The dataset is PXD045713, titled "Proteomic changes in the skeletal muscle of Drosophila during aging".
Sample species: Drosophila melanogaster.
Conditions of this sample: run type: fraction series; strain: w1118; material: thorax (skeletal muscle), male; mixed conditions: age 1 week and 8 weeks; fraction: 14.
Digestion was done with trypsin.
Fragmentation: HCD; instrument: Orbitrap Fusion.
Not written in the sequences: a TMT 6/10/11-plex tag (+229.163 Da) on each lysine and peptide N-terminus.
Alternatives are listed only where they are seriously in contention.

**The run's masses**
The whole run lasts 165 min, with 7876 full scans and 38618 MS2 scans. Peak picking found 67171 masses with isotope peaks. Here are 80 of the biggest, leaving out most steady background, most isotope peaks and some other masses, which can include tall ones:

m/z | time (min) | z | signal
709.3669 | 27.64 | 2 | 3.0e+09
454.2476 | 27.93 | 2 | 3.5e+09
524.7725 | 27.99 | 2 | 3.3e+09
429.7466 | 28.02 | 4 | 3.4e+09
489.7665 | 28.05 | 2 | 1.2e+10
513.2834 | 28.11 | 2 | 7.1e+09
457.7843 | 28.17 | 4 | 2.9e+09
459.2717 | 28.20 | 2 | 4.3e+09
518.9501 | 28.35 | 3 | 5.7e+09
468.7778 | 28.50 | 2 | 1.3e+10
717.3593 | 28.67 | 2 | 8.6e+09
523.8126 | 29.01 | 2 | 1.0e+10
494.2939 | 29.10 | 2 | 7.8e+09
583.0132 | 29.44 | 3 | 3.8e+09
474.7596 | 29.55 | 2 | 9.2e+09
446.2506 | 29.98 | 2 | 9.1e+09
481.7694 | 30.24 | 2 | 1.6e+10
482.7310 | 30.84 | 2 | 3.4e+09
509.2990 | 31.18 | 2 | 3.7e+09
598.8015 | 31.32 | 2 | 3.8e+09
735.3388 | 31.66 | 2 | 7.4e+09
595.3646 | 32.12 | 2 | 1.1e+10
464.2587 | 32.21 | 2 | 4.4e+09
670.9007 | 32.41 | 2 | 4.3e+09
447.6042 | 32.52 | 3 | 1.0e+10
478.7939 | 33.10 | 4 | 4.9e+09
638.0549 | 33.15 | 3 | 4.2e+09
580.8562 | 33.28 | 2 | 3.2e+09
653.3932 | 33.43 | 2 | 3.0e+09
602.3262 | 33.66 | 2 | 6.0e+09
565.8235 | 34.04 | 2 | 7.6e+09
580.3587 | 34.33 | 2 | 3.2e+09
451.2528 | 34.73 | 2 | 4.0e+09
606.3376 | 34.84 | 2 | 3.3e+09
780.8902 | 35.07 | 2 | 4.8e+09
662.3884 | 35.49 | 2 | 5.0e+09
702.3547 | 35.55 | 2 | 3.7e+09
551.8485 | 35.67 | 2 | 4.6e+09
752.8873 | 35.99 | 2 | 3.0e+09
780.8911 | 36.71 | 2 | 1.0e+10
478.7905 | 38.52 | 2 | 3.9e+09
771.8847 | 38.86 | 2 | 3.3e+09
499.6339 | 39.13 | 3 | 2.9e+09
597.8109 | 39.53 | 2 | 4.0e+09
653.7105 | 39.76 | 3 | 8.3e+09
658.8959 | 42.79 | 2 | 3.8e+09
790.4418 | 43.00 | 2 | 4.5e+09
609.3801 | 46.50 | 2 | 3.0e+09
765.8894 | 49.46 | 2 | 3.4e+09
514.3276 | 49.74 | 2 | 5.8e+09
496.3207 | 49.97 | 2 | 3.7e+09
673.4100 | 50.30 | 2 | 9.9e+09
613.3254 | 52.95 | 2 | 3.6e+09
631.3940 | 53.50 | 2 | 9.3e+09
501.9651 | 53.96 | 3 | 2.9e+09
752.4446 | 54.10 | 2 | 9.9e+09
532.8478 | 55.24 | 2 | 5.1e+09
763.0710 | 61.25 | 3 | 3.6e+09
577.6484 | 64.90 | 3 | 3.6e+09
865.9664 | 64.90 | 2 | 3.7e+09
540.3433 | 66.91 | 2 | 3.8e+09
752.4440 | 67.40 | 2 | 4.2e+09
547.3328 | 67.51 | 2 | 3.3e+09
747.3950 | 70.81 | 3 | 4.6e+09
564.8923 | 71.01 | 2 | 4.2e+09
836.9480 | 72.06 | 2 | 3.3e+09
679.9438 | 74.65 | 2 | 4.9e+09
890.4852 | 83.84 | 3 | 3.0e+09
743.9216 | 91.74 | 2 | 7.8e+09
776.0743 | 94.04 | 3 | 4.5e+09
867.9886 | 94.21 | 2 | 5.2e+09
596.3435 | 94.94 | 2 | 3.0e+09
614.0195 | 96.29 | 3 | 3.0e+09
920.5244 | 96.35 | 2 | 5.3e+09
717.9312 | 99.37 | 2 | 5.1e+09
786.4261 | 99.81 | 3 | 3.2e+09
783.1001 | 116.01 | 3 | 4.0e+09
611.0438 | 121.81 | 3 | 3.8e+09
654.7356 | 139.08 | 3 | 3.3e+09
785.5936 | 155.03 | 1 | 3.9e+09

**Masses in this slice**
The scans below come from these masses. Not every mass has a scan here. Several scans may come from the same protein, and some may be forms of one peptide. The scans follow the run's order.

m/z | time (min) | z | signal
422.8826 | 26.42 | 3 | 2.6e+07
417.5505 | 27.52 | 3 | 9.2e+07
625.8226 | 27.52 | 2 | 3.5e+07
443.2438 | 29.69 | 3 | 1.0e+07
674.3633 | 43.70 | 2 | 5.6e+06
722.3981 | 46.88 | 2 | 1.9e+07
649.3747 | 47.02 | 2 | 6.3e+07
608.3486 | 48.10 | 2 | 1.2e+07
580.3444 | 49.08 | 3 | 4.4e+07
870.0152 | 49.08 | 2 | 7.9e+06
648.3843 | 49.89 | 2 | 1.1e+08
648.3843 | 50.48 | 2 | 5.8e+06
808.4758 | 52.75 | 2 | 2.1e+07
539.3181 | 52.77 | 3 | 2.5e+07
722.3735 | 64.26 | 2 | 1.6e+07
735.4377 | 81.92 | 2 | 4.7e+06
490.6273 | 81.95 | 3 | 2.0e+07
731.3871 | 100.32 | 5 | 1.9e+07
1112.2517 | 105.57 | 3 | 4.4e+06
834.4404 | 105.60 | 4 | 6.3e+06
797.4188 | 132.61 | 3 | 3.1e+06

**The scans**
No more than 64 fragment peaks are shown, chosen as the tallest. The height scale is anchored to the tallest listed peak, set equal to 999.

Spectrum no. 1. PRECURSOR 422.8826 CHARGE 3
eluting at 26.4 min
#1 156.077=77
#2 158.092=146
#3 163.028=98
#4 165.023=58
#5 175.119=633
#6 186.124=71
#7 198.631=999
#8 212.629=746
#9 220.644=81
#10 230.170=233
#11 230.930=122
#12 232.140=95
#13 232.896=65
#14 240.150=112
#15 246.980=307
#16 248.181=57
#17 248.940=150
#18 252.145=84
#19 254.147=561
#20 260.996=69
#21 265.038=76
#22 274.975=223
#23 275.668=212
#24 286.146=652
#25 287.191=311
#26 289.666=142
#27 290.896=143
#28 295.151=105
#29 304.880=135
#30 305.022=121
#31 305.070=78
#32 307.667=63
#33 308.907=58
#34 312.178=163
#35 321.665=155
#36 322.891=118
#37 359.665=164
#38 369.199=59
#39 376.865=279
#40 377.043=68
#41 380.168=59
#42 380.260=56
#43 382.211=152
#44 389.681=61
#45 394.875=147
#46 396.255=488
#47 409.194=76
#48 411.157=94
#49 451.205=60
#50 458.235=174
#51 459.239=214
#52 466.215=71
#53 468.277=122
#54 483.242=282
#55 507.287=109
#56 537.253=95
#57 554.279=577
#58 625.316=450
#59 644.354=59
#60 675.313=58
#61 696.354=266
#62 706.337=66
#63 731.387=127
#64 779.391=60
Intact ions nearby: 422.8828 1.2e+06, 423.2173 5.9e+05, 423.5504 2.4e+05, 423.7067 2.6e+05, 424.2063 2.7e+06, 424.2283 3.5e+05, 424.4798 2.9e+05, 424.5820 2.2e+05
Putative peptide: GHM(+15.99)AAAGNHR (high)
Assigned peaks:
* 158.092 = y1-NH3
* 175.119 = y1
* 212.629 = b2²⁺
* 230.170 = whole tag
* 286.146 = b3²⁺
* 287.191 = b1
* 295.151 = y2-NH3
* 312.178 = y2
* 321.665 = b4²⁺
* 380.168 = int. AGNH
* 396.255 = a2
* 409.194 = y3-NH3
* 466.215 = y4-NH3
* 483.242 = y4
* 507.287 = b3-CH4SO
* 537.253 = y5-NH3
* 554.279 = y5
* 625.316 = y6
* 696.354 = y7
* 779.391 = y8-CH4SO

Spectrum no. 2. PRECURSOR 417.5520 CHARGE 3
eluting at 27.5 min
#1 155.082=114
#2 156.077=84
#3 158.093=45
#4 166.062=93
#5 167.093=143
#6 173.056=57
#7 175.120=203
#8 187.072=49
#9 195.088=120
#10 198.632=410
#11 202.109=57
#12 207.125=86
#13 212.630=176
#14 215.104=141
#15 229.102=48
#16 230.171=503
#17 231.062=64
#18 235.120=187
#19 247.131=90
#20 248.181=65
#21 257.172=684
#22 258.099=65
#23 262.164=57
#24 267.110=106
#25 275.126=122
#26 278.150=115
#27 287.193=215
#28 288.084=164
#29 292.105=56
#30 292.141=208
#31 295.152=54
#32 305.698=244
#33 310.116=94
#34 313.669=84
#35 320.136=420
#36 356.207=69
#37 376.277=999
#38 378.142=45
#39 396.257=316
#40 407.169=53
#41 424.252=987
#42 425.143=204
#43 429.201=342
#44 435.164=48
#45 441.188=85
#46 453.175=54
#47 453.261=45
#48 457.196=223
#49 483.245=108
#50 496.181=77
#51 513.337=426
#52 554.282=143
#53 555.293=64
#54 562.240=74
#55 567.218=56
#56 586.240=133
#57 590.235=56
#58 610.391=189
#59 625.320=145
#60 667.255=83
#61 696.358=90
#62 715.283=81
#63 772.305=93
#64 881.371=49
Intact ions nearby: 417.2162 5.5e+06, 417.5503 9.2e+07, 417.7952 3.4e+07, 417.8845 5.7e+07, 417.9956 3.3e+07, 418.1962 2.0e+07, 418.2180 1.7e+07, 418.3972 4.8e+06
Against scan 1, this peptide measures about 15.99 Da lighter. The peaks in common include that scan's b1, b2²⁺, y1, y4, y5, y6 and y7. Moved by the same mass, divided by the ion's charge: that scan's b3²⁺ to 278.150, b4²⁺ to 313.669.
Putative peptide: GHMAAAGNHR (high)
Assigned peaks:
* 158.093 = y1-NH3
* 175.120 = y1
* 212.630 = b2²⁺
* 230.171 = whole tag
* 278.150 = b3²⁺
* 287.193 = b1
* 295.152 = y2-NH3
* 313.669 = b4²⁺
* 396.257 = a2
* 424.252 = b2
* 483.245 = y4
* 554.282 = y5
* 555.293 = b3
* 625.320 = y6
* 696.358 = y7

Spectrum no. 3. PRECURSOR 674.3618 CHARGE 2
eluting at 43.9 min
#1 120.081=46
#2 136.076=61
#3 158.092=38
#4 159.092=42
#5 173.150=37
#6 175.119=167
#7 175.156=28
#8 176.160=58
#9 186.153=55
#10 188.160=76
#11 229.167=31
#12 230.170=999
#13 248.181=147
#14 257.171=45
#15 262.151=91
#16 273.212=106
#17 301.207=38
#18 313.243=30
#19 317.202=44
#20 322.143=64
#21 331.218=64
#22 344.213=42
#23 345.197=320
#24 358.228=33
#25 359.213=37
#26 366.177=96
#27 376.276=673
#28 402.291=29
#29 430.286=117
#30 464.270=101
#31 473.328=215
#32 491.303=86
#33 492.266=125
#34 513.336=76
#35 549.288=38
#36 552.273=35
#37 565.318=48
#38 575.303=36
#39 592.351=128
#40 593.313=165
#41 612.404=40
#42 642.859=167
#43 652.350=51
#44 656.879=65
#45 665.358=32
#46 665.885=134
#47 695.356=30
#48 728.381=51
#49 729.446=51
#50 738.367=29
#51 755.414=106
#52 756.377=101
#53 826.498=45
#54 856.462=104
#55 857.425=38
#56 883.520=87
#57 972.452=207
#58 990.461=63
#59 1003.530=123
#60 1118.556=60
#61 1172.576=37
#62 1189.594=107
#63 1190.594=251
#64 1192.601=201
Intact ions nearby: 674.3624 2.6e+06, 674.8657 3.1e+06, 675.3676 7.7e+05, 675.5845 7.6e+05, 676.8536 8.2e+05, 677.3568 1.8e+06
Putative peptide: DFTYTDK (high)
Assigned peaks:
* 120.081 = Imm-F
* 136.076 = Imm-Y
* 230.170 = whole tag
* 317.202 = a1
* 345.197 = b1
* 376.276 = y1
* 464.270 = a2
* 491.303 = y2
* 492.266 = b2
* 565.318 = a3
* 575.303 = b3-H2O
* 592.351 = y3
* 593.313 = b3
* 665.358 = precursor-H2O²⁺
* 728.381 = a4
* 738.367 = b4-H2O
* 755.414 = y4
* 756.377 = b4
* 856.462 = y5
* 857.425 = b5
* 972.452 = b6
* 1003.530 = y6

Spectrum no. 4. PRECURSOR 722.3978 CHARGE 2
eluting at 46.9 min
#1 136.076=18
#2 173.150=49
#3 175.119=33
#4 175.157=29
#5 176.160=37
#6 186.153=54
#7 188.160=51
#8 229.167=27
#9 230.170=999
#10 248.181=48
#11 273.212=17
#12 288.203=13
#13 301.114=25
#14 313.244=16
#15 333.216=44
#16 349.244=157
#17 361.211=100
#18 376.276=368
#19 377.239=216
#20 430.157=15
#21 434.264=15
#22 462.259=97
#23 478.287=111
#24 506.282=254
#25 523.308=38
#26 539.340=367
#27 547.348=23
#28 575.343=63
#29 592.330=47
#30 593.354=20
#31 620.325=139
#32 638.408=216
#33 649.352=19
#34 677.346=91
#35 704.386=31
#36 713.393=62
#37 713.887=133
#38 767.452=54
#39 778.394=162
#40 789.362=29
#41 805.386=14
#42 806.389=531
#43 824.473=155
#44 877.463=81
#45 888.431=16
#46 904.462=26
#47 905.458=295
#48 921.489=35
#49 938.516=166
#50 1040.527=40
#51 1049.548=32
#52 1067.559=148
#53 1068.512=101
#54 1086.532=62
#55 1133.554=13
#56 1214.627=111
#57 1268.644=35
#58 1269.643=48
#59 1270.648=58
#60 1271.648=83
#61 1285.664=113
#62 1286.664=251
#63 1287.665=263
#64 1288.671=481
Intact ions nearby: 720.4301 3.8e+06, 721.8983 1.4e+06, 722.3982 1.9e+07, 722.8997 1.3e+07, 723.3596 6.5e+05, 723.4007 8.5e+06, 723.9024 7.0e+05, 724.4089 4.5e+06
Putative peptide: FENGEVYK (high)
Assigned peaks:
* 136.076 = Imm-Y
* 230.170 = whole tag
* 301.114 = int. ENG
* 349.244 = a1
* 376.276 = y1
* 377.239 = b1
* 430.157 = int. ENGE
* 478.287 = a2
* 506.282 = b2
* 539.340 = y2
* 592.330 = a3
* 620.325 = b3
* 638.408 = y3
* 649.352 = a4
* 677.346 = b4
* 713.393 = precursor-H2O²⁺
* 713.887 = precursor-NH3²⁺
* 767.452 = y4
* 778.394 = a5
* 789.362 = b5-NH3
* 806.389 = b5
* 824.473 = y5
* 877.463 = a6
* 888.431 = b6-NH3
* 905.458 = b6
* 921.489 = y6-NH3
* 938.516 = y6
* 1040.527 = a7
* 1049.548 = y7-H2O
* 1067.559 = y7
* 1068.512 = b7

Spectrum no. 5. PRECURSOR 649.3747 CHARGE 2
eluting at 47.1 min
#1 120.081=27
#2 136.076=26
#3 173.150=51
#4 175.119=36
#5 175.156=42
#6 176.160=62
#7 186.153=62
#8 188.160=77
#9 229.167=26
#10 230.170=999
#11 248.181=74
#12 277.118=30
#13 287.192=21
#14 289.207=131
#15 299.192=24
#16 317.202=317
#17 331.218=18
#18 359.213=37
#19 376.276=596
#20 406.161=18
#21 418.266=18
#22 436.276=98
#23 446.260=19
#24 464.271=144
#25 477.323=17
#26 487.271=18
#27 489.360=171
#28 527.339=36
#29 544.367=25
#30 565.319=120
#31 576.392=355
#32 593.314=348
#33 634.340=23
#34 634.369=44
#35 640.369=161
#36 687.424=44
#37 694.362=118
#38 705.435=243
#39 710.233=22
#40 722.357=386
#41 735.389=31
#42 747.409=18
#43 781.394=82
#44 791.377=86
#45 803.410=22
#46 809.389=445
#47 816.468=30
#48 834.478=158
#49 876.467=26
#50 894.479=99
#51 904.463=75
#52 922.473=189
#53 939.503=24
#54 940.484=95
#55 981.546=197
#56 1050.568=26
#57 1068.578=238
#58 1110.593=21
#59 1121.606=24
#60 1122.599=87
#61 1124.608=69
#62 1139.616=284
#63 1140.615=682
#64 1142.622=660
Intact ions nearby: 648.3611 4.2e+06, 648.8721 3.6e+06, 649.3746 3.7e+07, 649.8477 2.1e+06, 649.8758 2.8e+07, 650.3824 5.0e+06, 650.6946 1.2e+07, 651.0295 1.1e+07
Putative peptide: SFEESIK (high)
Assigned peaks:
* 120.081 = Imm-F
* 230.170 = whole tag
* 277.118 = int. FE
* 289.207 = a1
* 317.202 = b1
* 376.276 = y1
* 406.161 = int. FEE
* 436.276 = a2
* 446.260 = b2-H2O
* 464.271 = b2
* 489.360 = y2
* 565.319 = a3
* 576.392 = y3
* 593.314 = b3
* 640.369 = precursor-H2O²⁺
* 687.424 = y4-H2O
* 694.362 = a4
* 705.435 = y4
* 722.357 = b4
* 781.394 = a5
* 791.377 = b5-H2O
* 809.389 = b5
* 816.468 = y5-H2O
* 834.478 = y5
* 894.479 = a6
* 904.463 = b6-H2O
* 922.473 = b6
* 981.546 = y6

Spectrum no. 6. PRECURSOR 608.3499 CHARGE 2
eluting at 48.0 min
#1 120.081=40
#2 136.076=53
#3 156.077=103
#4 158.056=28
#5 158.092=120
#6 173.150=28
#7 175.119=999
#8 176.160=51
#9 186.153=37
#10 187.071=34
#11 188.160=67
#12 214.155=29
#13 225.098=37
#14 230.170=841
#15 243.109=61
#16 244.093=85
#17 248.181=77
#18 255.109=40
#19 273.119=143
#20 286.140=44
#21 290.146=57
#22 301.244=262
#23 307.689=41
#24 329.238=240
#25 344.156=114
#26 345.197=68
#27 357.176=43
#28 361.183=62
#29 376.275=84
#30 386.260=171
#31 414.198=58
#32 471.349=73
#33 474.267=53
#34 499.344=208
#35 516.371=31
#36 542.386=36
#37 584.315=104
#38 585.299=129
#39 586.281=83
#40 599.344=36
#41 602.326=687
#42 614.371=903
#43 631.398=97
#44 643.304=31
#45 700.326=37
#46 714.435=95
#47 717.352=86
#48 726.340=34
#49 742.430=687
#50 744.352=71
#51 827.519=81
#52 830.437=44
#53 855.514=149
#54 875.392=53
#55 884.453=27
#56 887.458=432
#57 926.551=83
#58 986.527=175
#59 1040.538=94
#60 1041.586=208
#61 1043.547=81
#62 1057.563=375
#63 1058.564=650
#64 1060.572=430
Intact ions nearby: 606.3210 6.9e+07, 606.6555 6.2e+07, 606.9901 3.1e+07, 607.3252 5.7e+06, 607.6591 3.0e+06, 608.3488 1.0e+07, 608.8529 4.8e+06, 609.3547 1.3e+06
Putative peptide: VGLDQIADR (high)
Assigned peaks:
* 158.092 = y1-NH3
* 175.119 = y1
* 187.071 = int. AD
* 230.170 = whole tag
* 244.093 = int. DQ
* 273.119 = y2-NH3
* 286.140 = int. GLD
* 290.146 = y2
* 301.244 = a1
* 329.238 = b1
* 344.156 = y3-NH3
* 357.176 = int. LDQ
* 361.183 = y3
* 386.260 = b2
* 414.198 = int. GLDQ
* 471.349 = a3
* 474.267 = y4
* 499.344 = b3
* 584.315 = y5-H2O
* 585.299 = y5-NH3
* 599.344 = precursor-H2O²⁺
* 602.326 = y5
* 614.371 = b4
* 700.326 = y6-NH3
* 714.435 = a5
* 717.352 = y6
* 742.430 = b5
* 827.519 = a6
* 830.437 = y7
* 855.514 = b6
* 887.458 = y8
* 926.551 = b7
* 1041.586 = b8

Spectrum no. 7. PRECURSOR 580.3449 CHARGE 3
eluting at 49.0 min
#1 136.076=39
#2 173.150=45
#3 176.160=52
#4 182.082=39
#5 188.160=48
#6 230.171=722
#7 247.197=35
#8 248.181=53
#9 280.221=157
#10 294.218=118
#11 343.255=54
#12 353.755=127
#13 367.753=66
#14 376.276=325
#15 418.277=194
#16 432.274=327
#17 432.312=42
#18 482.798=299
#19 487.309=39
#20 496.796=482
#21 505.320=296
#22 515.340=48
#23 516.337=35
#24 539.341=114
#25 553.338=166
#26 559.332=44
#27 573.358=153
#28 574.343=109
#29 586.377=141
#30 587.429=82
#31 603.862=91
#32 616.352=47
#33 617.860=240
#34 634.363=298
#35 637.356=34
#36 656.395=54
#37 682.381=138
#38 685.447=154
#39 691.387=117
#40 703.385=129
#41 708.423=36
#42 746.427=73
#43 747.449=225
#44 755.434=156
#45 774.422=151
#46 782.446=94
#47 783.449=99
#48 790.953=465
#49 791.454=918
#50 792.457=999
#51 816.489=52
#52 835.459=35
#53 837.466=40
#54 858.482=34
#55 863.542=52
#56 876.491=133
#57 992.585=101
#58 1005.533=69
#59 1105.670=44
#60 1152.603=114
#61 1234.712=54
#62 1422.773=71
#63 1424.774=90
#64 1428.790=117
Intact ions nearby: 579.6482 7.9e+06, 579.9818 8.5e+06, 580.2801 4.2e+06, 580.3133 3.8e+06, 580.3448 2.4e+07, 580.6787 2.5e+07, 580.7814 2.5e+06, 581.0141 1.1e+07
Putative peptide: KFEELEEK (high)
Assigned peaks:
* 230.171 = whole tag
* 294.218 = b1²⁺
* 367.753 = b2²⁺
* 376.276 = y1
* 432.274 = b3²⁺
* 487.309 = y2-H2O
* 496.796 = b4²⁺
* 505.320 = y2
* 553.338 = b5²⁺
* 574.343 = precursor-H2O³⁺
* 587.429 = b1
* 616.352 = y3-H2O
* 617.860 = b6²⁺
* 634.363 = y3
* 682.381 = b7²⁺
* 747.449 = y4
* 858.482 = y5-H2O
* 863.542 = b3
* 876.491 = y5
* 992.585 = b4
* 1005.533 = y6
* 1105.670 = b5
* 1152.603 = y7
* 1234.712 = b6
Another precursor seems to contribute: ITAAVMHM(+15.99)GGM(+15.99)K/3 at m/z 579.65, with b3 515.340, b4 586.377, y4 637.356, b5 685.447, b6 816.489

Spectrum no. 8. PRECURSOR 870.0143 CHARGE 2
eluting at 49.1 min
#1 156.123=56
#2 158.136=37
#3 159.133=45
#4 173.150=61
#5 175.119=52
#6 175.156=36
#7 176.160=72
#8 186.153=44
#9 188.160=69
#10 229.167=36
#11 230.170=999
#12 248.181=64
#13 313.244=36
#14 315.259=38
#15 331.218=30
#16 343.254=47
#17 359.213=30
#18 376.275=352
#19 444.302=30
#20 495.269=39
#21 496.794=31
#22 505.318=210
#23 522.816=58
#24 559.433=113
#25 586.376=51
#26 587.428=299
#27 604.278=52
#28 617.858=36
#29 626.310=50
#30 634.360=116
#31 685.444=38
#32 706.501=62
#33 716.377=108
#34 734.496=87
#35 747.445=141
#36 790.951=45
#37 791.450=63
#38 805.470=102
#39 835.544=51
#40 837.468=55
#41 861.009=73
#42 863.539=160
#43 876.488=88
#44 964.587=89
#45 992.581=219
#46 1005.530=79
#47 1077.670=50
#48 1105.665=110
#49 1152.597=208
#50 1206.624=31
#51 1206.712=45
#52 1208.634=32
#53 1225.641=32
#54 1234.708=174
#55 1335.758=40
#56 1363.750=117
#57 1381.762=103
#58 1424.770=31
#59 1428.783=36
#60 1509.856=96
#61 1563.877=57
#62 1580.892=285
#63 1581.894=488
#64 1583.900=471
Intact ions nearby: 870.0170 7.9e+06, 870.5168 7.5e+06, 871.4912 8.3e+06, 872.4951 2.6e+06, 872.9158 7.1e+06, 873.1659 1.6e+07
Same neutral mass as scan 7, in a different charge state and at about the same time. Recurring here: scan 7's b6²⁺, y1, y2, y3, y4, y5, y6 and y7.
Putative peptide: KFEELEEK (high)
Assigned peaks:
* 230.170 = whole tag
* 376.275 = y1
* 496.794 = b4²⁺
* 505.318 = y2
* 559.433 = a1
* 587.428 = b1
* 617.858 = b6²⁺
* 634.360 = y3
* 706.501 = a2
* 734.496 = b2
* 747.445 = y4
* 835.544 = a3
* 861.009 = precursor-H2O²⁺
* 863.539 = b3
* 876.488 = y5
* 964.587 = a4
* 992.581 = b4
* 1005.530 = y6
* 1077.670 = a5
* 1105.665 = b5
* 1152.597 = y7
* 1206.712 = a6
* 1234.708 = b6
* 1335.758 = a7
* 1363.750 = b7

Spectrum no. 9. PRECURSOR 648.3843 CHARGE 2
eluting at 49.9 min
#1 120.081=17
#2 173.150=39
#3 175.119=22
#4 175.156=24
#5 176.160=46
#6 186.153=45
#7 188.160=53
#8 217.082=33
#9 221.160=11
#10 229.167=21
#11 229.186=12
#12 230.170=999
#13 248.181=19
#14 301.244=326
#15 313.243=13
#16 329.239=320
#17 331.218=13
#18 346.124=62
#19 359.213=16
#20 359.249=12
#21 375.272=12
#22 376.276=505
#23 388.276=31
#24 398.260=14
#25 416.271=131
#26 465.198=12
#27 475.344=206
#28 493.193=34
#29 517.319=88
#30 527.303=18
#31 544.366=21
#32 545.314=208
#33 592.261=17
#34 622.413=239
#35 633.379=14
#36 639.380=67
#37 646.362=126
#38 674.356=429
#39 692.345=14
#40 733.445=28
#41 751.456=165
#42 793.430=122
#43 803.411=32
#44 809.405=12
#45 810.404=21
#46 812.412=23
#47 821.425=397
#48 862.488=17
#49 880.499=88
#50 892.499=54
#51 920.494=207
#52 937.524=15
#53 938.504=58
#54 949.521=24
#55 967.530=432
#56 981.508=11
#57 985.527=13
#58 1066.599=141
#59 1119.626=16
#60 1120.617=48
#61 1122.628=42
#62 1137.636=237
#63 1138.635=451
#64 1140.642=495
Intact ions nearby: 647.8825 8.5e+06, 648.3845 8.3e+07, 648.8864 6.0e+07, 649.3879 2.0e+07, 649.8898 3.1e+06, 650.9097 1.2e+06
Putative peptide: VSEEFVK (high)
Assigned peaks:
* 120.081 = Imm-F
* 217.082 = int. SE
* 230.170 = whole tag
* 301.244 = a1
* 329.239 = b1
* 346.124 = int. SEE
* 359.249 = y1-NH3
* 376.276 = y1
* 388.276 = a2
* 398.260 = b2-H2O
* 416.271 = b2
* 475.344 = y2
* 493.193 = int. SEEF
* 517.319 = a3
* 527.303 = b3-H2O
* 545.314 = b3
* 622.413 = y3
* 639.380 = precursor-H2O²⁺
* 646.362 = a4
* 674.356 = b4
* 733.445 = y4-H2O
* 751.456 = y4
* 793.430 = a5
* 803.411 = b5-H2O
* 821.425 = b5
* 862.488 = y5-H2O
* 880.499 = y5
* 892.499 = a6
* 920.494 = b6
* 949.521 = y6-H2O
* 967.530 = y6

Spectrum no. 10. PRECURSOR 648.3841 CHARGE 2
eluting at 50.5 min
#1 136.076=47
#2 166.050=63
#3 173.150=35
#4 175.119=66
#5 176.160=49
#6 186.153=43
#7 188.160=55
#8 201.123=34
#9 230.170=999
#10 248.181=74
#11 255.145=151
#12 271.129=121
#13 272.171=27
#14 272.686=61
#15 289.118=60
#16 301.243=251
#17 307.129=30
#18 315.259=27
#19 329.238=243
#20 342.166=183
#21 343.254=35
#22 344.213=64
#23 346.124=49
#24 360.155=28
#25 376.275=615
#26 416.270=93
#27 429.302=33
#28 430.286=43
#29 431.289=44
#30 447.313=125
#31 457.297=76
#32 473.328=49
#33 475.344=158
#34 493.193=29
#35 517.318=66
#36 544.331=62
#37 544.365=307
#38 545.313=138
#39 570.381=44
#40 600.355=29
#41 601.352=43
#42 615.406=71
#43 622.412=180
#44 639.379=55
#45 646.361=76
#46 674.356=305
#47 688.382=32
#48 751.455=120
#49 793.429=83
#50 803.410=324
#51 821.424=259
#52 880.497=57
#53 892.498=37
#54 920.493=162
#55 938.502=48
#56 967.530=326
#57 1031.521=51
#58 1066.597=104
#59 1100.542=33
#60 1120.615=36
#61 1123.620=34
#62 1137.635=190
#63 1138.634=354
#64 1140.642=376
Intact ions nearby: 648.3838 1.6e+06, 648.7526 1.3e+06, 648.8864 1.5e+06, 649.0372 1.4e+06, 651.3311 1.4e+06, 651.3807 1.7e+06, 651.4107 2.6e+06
Same precursor as scan 9. Shared peaks include that scan's b5, b6, y1, y2, y3, y4, y5 and y6.
Putative peptide: VSEEFVK (high)
Assigned peaks:
* 230.170 = whole tag
* 301.243 = a1
* 329.238 = b1
* 346.124 = int. SEE
* 376.275 = y1
* 416.270 = b2
* 475.344 = y2
* 493.193 = int. SEEF
* 517.318 = a3
* 545.313 = b3
* 622.412 = y3
* 639.379 = precursor-H2O²⁺
* 646.361 = a4
* 674.356 = b4
* 751.455 = y4
* 793.429 = a5
* 803.410 = b5-H2O
* 821.424 = b5
* 880.497 = y5
* 892.498 = a6
* 920.493 = b6
* 967.530 = y6

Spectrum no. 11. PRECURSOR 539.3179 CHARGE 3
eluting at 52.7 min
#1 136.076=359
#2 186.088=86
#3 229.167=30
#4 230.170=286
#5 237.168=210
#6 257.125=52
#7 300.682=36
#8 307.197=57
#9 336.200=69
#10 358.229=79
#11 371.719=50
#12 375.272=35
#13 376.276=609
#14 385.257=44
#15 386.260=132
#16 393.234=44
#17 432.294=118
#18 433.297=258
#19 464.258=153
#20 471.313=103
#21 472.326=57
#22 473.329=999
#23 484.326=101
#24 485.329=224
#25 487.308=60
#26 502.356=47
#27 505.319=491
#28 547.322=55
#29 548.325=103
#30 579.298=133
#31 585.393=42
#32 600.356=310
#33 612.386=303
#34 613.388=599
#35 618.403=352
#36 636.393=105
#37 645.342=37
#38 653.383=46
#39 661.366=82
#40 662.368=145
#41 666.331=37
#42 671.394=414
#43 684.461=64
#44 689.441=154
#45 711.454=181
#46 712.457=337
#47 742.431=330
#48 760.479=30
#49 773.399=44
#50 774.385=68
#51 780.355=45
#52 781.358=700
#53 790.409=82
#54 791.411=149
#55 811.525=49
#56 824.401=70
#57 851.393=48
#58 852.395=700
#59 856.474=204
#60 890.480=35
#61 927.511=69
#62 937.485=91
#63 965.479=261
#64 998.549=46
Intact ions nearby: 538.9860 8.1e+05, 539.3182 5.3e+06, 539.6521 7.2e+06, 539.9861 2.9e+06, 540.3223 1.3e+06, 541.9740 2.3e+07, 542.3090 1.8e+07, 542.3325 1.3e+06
Putative peptide: QLEAANAALEK (high)
Assigned peaks:
* 230.170 = whole tag
* 257.125 = int. AAN
* 358.229 = b1
* 376.276 = y1
* 471.313 = b2
* 487.308 = y2-H2O
* 505.319 = y2
* 600.356 = b3
* 618.403 = y3
* 653.383 = b4-H2O
* 671.394 = b4
* 689.441 = y4
* 742.431 = b5
* 760.479 = y5
* 856.474 = b6
* 927.511 = b7
* 998.549 = b8

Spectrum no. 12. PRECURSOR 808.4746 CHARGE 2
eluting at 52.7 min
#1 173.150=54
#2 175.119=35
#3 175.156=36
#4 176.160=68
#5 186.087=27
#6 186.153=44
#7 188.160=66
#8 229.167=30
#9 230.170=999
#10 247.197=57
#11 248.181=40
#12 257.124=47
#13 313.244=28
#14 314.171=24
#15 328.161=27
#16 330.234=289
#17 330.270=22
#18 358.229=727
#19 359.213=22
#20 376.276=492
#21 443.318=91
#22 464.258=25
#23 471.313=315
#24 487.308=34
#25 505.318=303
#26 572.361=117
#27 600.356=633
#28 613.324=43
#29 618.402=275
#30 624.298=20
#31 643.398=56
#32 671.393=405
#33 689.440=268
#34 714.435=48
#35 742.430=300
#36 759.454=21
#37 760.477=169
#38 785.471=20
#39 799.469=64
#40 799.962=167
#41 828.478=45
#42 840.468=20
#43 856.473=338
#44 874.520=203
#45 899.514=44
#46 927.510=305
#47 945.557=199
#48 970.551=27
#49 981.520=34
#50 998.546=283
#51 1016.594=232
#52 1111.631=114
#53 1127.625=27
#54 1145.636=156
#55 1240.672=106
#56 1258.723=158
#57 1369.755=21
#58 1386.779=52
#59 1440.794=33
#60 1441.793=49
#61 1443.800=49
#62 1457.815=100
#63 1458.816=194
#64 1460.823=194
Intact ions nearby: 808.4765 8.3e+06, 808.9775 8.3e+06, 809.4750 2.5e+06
Same neutral mass as scan 11, in a different charge state and at about the same time. Shared peaks include scan 11's b6, b7, b8, y1, y2, y3, y4 and y5.
Putative peptide: QLEAANAALEK (high)
Assigned peaks:
* 186.087 = int. AN
* 230.170 = whole tag
* 257.124 = int. AAN
* 314.171 = int. LEA
* 328.161 = int. AANA
* 330.234 = a1
* 358.229 = b1
* 376.276 = y1
* 443.318 = a2
* 471.313 = b2
* 487.308 = y2-H2O
* 505.318 = y2
* 572.361 = a3
* 600.356 = b3
* 618.402 = y3
* 643.398 = a4
* 671.393 = b4
* 689.440 = y4
* 714.435 = a5
* 742.430 = b5
* 760.477 = y5
* 799.469 = precursor-H2O²⁺
* 799.962 = precursor-NH3²⁺
* 828.478 = a6
* 856.473 = b6
* 874.520 = y6
* 899.514 = a7
* 927.510 = b7
* 945.557 = y7
* 970.551 = a8
* 981.520 = b8-NH3
* 998.546 = b8
* 1016.594 = y8
* 1111.631 = b9
* 1127.625 = y9-H2O
* 1145.636 = y9
* 1240.672 = b10
* 1258.723 = y10

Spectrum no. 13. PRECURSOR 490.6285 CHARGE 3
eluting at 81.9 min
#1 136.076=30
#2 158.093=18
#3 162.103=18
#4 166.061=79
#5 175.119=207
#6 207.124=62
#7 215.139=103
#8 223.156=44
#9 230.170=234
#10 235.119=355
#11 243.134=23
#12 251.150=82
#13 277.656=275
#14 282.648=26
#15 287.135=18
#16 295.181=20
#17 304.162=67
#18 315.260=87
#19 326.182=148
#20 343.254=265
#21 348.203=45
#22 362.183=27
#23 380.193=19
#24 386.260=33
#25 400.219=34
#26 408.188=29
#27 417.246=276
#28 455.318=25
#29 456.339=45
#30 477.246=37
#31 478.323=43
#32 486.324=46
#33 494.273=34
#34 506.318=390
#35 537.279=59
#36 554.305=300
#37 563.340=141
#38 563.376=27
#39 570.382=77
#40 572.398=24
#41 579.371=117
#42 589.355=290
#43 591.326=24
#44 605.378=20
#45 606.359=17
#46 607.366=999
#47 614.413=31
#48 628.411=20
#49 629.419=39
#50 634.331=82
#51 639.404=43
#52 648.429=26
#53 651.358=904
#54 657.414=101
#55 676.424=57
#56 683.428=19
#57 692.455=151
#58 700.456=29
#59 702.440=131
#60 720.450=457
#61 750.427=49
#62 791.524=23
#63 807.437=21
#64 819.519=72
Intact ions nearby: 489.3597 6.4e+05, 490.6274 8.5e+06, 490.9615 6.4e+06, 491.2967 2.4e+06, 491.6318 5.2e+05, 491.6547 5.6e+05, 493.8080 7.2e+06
Putative peptide: LYTLVPHLER (high)
Assigned peaks:
* 136.076 = Imm-Y
* 158.093 = y1-NH3
* 175.119 = y1
* 207.124 = int. PH-CO
* 215.139 = int. TL
* 223.156 = int. HL-CO
* 230.170 = whole tag
* 235.119 = int. PH
* 243.134 = int. LE
* 251.150 = int. HL
* 277.656 = y4²⁺
* 287.135 = y2-NH3
* 304.162 = y2
* 315.260 = a1
* 326.182 = y5²⁺
* 343.254 = b1
* 348.203 = int. PHL
* 362.183 = int. HLE-H2O
* 380.193 = int. HLE
* 400.219 = y3-NH3
* 417.246 = y3
* 477.246 = int. PHLE
* 478.323 = a2
* 506.318 = b2
* 537.279 = y4-NH3
* 554.305 = y4
* 579.371 = a3
* 589.355 = b3-H2O
* 607.366 = b3
* 634.331 = y5-NH3
* 651.358 = y5
* 692.455 = a4
* 702.440 = b4-H2O
* 720.450 = b4
* 750.427 = y6
* 791.524 = a5
* 819.519 = b5

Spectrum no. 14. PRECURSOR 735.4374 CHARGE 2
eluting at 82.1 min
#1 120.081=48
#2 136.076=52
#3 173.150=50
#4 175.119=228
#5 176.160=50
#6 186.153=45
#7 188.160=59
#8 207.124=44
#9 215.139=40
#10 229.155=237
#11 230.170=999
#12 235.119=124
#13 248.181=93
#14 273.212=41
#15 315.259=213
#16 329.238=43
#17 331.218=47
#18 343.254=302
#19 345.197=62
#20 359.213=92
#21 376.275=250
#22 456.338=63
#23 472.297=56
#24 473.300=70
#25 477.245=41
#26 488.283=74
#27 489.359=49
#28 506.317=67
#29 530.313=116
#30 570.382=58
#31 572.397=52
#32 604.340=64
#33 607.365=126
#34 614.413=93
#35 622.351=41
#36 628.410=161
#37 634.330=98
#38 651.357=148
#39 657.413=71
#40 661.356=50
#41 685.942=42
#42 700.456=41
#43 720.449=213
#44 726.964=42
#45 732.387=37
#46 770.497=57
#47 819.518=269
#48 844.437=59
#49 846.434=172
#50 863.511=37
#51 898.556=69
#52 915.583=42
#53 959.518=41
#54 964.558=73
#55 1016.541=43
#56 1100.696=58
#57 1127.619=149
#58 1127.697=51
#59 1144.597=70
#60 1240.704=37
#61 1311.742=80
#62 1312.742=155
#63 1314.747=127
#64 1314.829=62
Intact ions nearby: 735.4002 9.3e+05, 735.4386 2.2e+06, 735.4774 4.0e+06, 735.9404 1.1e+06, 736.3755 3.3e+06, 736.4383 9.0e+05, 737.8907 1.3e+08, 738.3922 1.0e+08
Same neutral mass as scan 13, at another charge and at about the same time. Shared peaks include that scan's b1, b2, b3, b4, b5, y1 and y5.
Putative peptide: LYTLVPHLER (high)
Assigned peaks:
* 136.076 = Imm-Y
* 175.119 = y1
* 230.170 = whole tag
* 315.259 = a1
* 343.254 = b1
* 477.245 = int. PHLE
* 506.317 = b2
* 607.365 = b3
* 634.330 = y5-NH3
* 651.357 = y5
* 720.449 = b4
* 819.518 = b5
* 863.511 = y7
* 898.556 = b6-H2O
* 964.558 = y8
* 1127.619 = y9

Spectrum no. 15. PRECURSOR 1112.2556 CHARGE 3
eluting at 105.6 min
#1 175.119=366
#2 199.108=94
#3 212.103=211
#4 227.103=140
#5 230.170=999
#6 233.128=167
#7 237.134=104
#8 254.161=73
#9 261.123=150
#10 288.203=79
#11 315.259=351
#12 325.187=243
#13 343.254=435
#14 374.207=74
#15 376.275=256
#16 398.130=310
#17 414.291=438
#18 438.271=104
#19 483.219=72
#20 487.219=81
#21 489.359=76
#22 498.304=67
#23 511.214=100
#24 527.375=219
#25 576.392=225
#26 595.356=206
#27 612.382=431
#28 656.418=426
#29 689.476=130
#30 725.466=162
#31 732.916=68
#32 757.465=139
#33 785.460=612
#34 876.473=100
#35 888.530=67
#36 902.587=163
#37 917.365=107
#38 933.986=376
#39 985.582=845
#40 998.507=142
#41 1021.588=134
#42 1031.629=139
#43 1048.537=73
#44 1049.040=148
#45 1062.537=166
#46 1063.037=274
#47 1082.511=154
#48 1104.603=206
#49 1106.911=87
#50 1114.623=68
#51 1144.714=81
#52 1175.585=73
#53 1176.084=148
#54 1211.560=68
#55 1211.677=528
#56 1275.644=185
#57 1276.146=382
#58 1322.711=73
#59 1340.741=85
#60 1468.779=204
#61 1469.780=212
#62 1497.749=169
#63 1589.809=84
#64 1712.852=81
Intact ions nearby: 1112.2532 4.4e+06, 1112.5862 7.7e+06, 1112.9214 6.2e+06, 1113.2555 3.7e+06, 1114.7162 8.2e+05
Putative peptide: IAIEEPRPVTESAEDEQPEPYLPNLLR (high)
Assigned peaks:
* 175.119 = y1
* 199.108 = int. EP-CO
* 212.103 = int. PN
* 227.103 = int. EP
* 230.170 = whole tag
* 233.128 = int. PY-CO
* 254.161 = int. PR
* 261.123 = int. PY
* 288.203 = y2
* 315.259 = a1
* 325.187 = int. LPN
* 343.254 = b1
* 374.207 = int. PYL
* 414.291 = b2
* 438.271 = int. LPNL
* 487.219 = int. PEPY
* 498.304 = y4-NH3
* 527.375 = b3
* 595.356 = y5-NH3
* 612.382 = y5
* 656.418 = b4
* 725.466 = y6
* 732.916 = b11²⁺
* 757.465 = a5
* 785.460 = b5
* 876.473 = b14²⁺
* 888.530 = y7
* 933.986 = b15²⁺
* 985.582 = y8
* 998.507 = b16²⁺
* 1021.588 = b7-NH3
* 1062.537 = b17²⁺
* 1063.037 = b17²⁺ isotope
* 1114.623 = y9
* 1175.585 = b19²⁺
* 1176.084 = b19²⁺ isotope
* 1211.677 = y10
* 1275.644 = y22²⁺
* 1276.146 = y22²⁺ isotope
* 1322.711 = y11-NH3
* 1468.779 = y12
* 1469.780 = y12 isotope
* 1712.852 = y14

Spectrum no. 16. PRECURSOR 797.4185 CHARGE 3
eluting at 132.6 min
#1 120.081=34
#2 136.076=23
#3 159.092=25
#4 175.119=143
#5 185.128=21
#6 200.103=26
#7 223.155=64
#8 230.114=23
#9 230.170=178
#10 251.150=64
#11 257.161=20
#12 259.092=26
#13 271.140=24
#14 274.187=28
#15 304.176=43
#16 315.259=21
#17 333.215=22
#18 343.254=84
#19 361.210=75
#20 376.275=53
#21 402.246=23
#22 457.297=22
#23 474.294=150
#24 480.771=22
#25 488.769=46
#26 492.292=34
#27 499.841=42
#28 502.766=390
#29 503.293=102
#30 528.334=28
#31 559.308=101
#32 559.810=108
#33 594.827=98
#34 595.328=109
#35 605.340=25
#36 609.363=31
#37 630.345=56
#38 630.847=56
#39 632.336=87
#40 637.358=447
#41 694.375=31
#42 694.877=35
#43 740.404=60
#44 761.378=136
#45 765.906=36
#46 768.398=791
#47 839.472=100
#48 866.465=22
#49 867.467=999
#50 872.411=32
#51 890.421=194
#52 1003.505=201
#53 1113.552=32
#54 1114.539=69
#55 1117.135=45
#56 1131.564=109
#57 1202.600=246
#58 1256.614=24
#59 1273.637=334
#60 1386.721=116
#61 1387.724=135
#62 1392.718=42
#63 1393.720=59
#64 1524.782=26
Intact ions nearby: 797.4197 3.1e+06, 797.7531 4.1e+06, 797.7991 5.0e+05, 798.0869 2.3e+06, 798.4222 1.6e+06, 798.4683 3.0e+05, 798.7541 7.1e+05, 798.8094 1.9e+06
Putative peptide: MLYMVHLAAQLEEETQVR (high)
Assigned peaks:
* 136.076 = Imm-Y
* 175.119 = y1
* 185.128 = int. LA
* 200.103 = int. AQ
* 223.155 = int. HL-CO
* 230.114 = int. TQ
* 230.170 = whole tag
* 251.150 = int. HL
* 257.161 = y2-NH3
* 259.092 = int. EE
* 271.140 = int. AAQ
* 274.187 = y2
* 333.215 = a1
* 361.210 = b1
* 402.246 = y3
* 474.294 = b2
* 502.766 = b6²⁺
* 503.293 = y4
* 559.308 = b7²⁺
* 559.810 = b7²⁺ isotope
* 594.827 = b8²⁺
* 595.328 = b8²⁺ isotope
* 609.363 = a3
* 630.345 = b9²⁺
* 630.847 = b9²⁺ isotope
* 632.336 = y5
* 637.358 = b3
* 694.375 = b10²⁺
* 694.877 = b10²⁺ isotope
* 740.404 = a4
* 761.378 = y6
* 768.398 = b4
* 839.472 = a5
* 867.467 = b5
* 872.411 = y7-H2O
* 890.421 = y7
* 1003.505 = y8
* 1113.552 = y9-H2O
* 1114.539 = y9-NH3
* 1131.564 = y9
* 1202.600 = y10
* 1256.614 = y11-NH3
* 1273.637 = y11
* 1386.721 = y12
* 1387.724 = y12 isotope

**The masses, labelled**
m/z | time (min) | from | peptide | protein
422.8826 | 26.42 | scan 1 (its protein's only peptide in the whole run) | GHM(+15.99)AAAGNHR | EndoG (rests on one peptide)
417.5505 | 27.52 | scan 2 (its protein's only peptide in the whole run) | GHMAAAGNHR | EndoG (rests on one peptide)
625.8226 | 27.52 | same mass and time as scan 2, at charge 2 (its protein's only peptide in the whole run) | GHMAAAGNHR | EndoG (rests on one peptide)
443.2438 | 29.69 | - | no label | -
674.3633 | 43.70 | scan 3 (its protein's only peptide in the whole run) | DFTYTDK | GABA-B-R1 (rests on one peptide)
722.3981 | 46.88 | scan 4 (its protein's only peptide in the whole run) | FENGEVYK | anon-EST:fe2A9 (rests on one peptide)
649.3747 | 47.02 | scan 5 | SFEESIK | CLIP-190
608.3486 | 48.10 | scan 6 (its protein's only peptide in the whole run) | VGLDQIADR | pyridoxal 5'-phosphate synthase (Q9W3G8) (rests on one peptide)
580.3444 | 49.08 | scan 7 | KFEELEEK | CLIP-190
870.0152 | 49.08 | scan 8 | KFEELEEK | CLIP-190
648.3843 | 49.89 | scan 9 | VSEEFVK | Cyp6a2
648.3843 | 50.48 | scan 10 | VSEEFVK | Cyp6a2
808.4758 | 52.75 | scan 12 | QLEAANAALEK | CLIP-190
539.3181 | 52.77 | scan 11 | QLEAANAALEK | CLIP-190
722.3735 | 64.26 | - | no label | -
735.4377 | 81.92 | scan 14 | LYTLVPHLER | Cyp6a2
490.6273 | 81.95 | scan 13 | LYTLVPHLER | Cyp6a2
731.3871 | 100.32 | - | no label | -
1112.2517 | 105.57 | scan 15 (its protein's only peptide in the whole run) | IAIEEPRPVTESAEDEQPEPYLPNLLR | Uncharacterized protein, isoform C (Q9VEY0) (rests on one peptide)
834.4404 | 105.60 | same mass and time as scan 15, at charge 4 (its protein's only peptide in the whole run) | IAIEEPRPVTESAEDEQPEPYLPNLLR | Uncharacterized protein, isoform C (Q9VEY0) (rests on one peptide)
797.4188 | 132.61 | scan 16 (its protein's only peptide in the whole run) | MLYMVHLAAQLEEETQVR | RE26342p (Q8SYZ8) (rests on one peptide)

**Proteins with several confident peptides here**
- Scans 5, 7, 8, 11 and 12: 3 peptides of Restin homolog (CLIP-190, Q9VJE5). These scans cover residues 939-949, 1052-1058 and 1190-1197 of its 1690 residues.
- Scans 9, 10, 13 and 14: 2 peptides of Cytochrome P450 6a2 (Cyp6a2, P33270). These scans cover residues 152-158 and 372-381 of its 506 residues.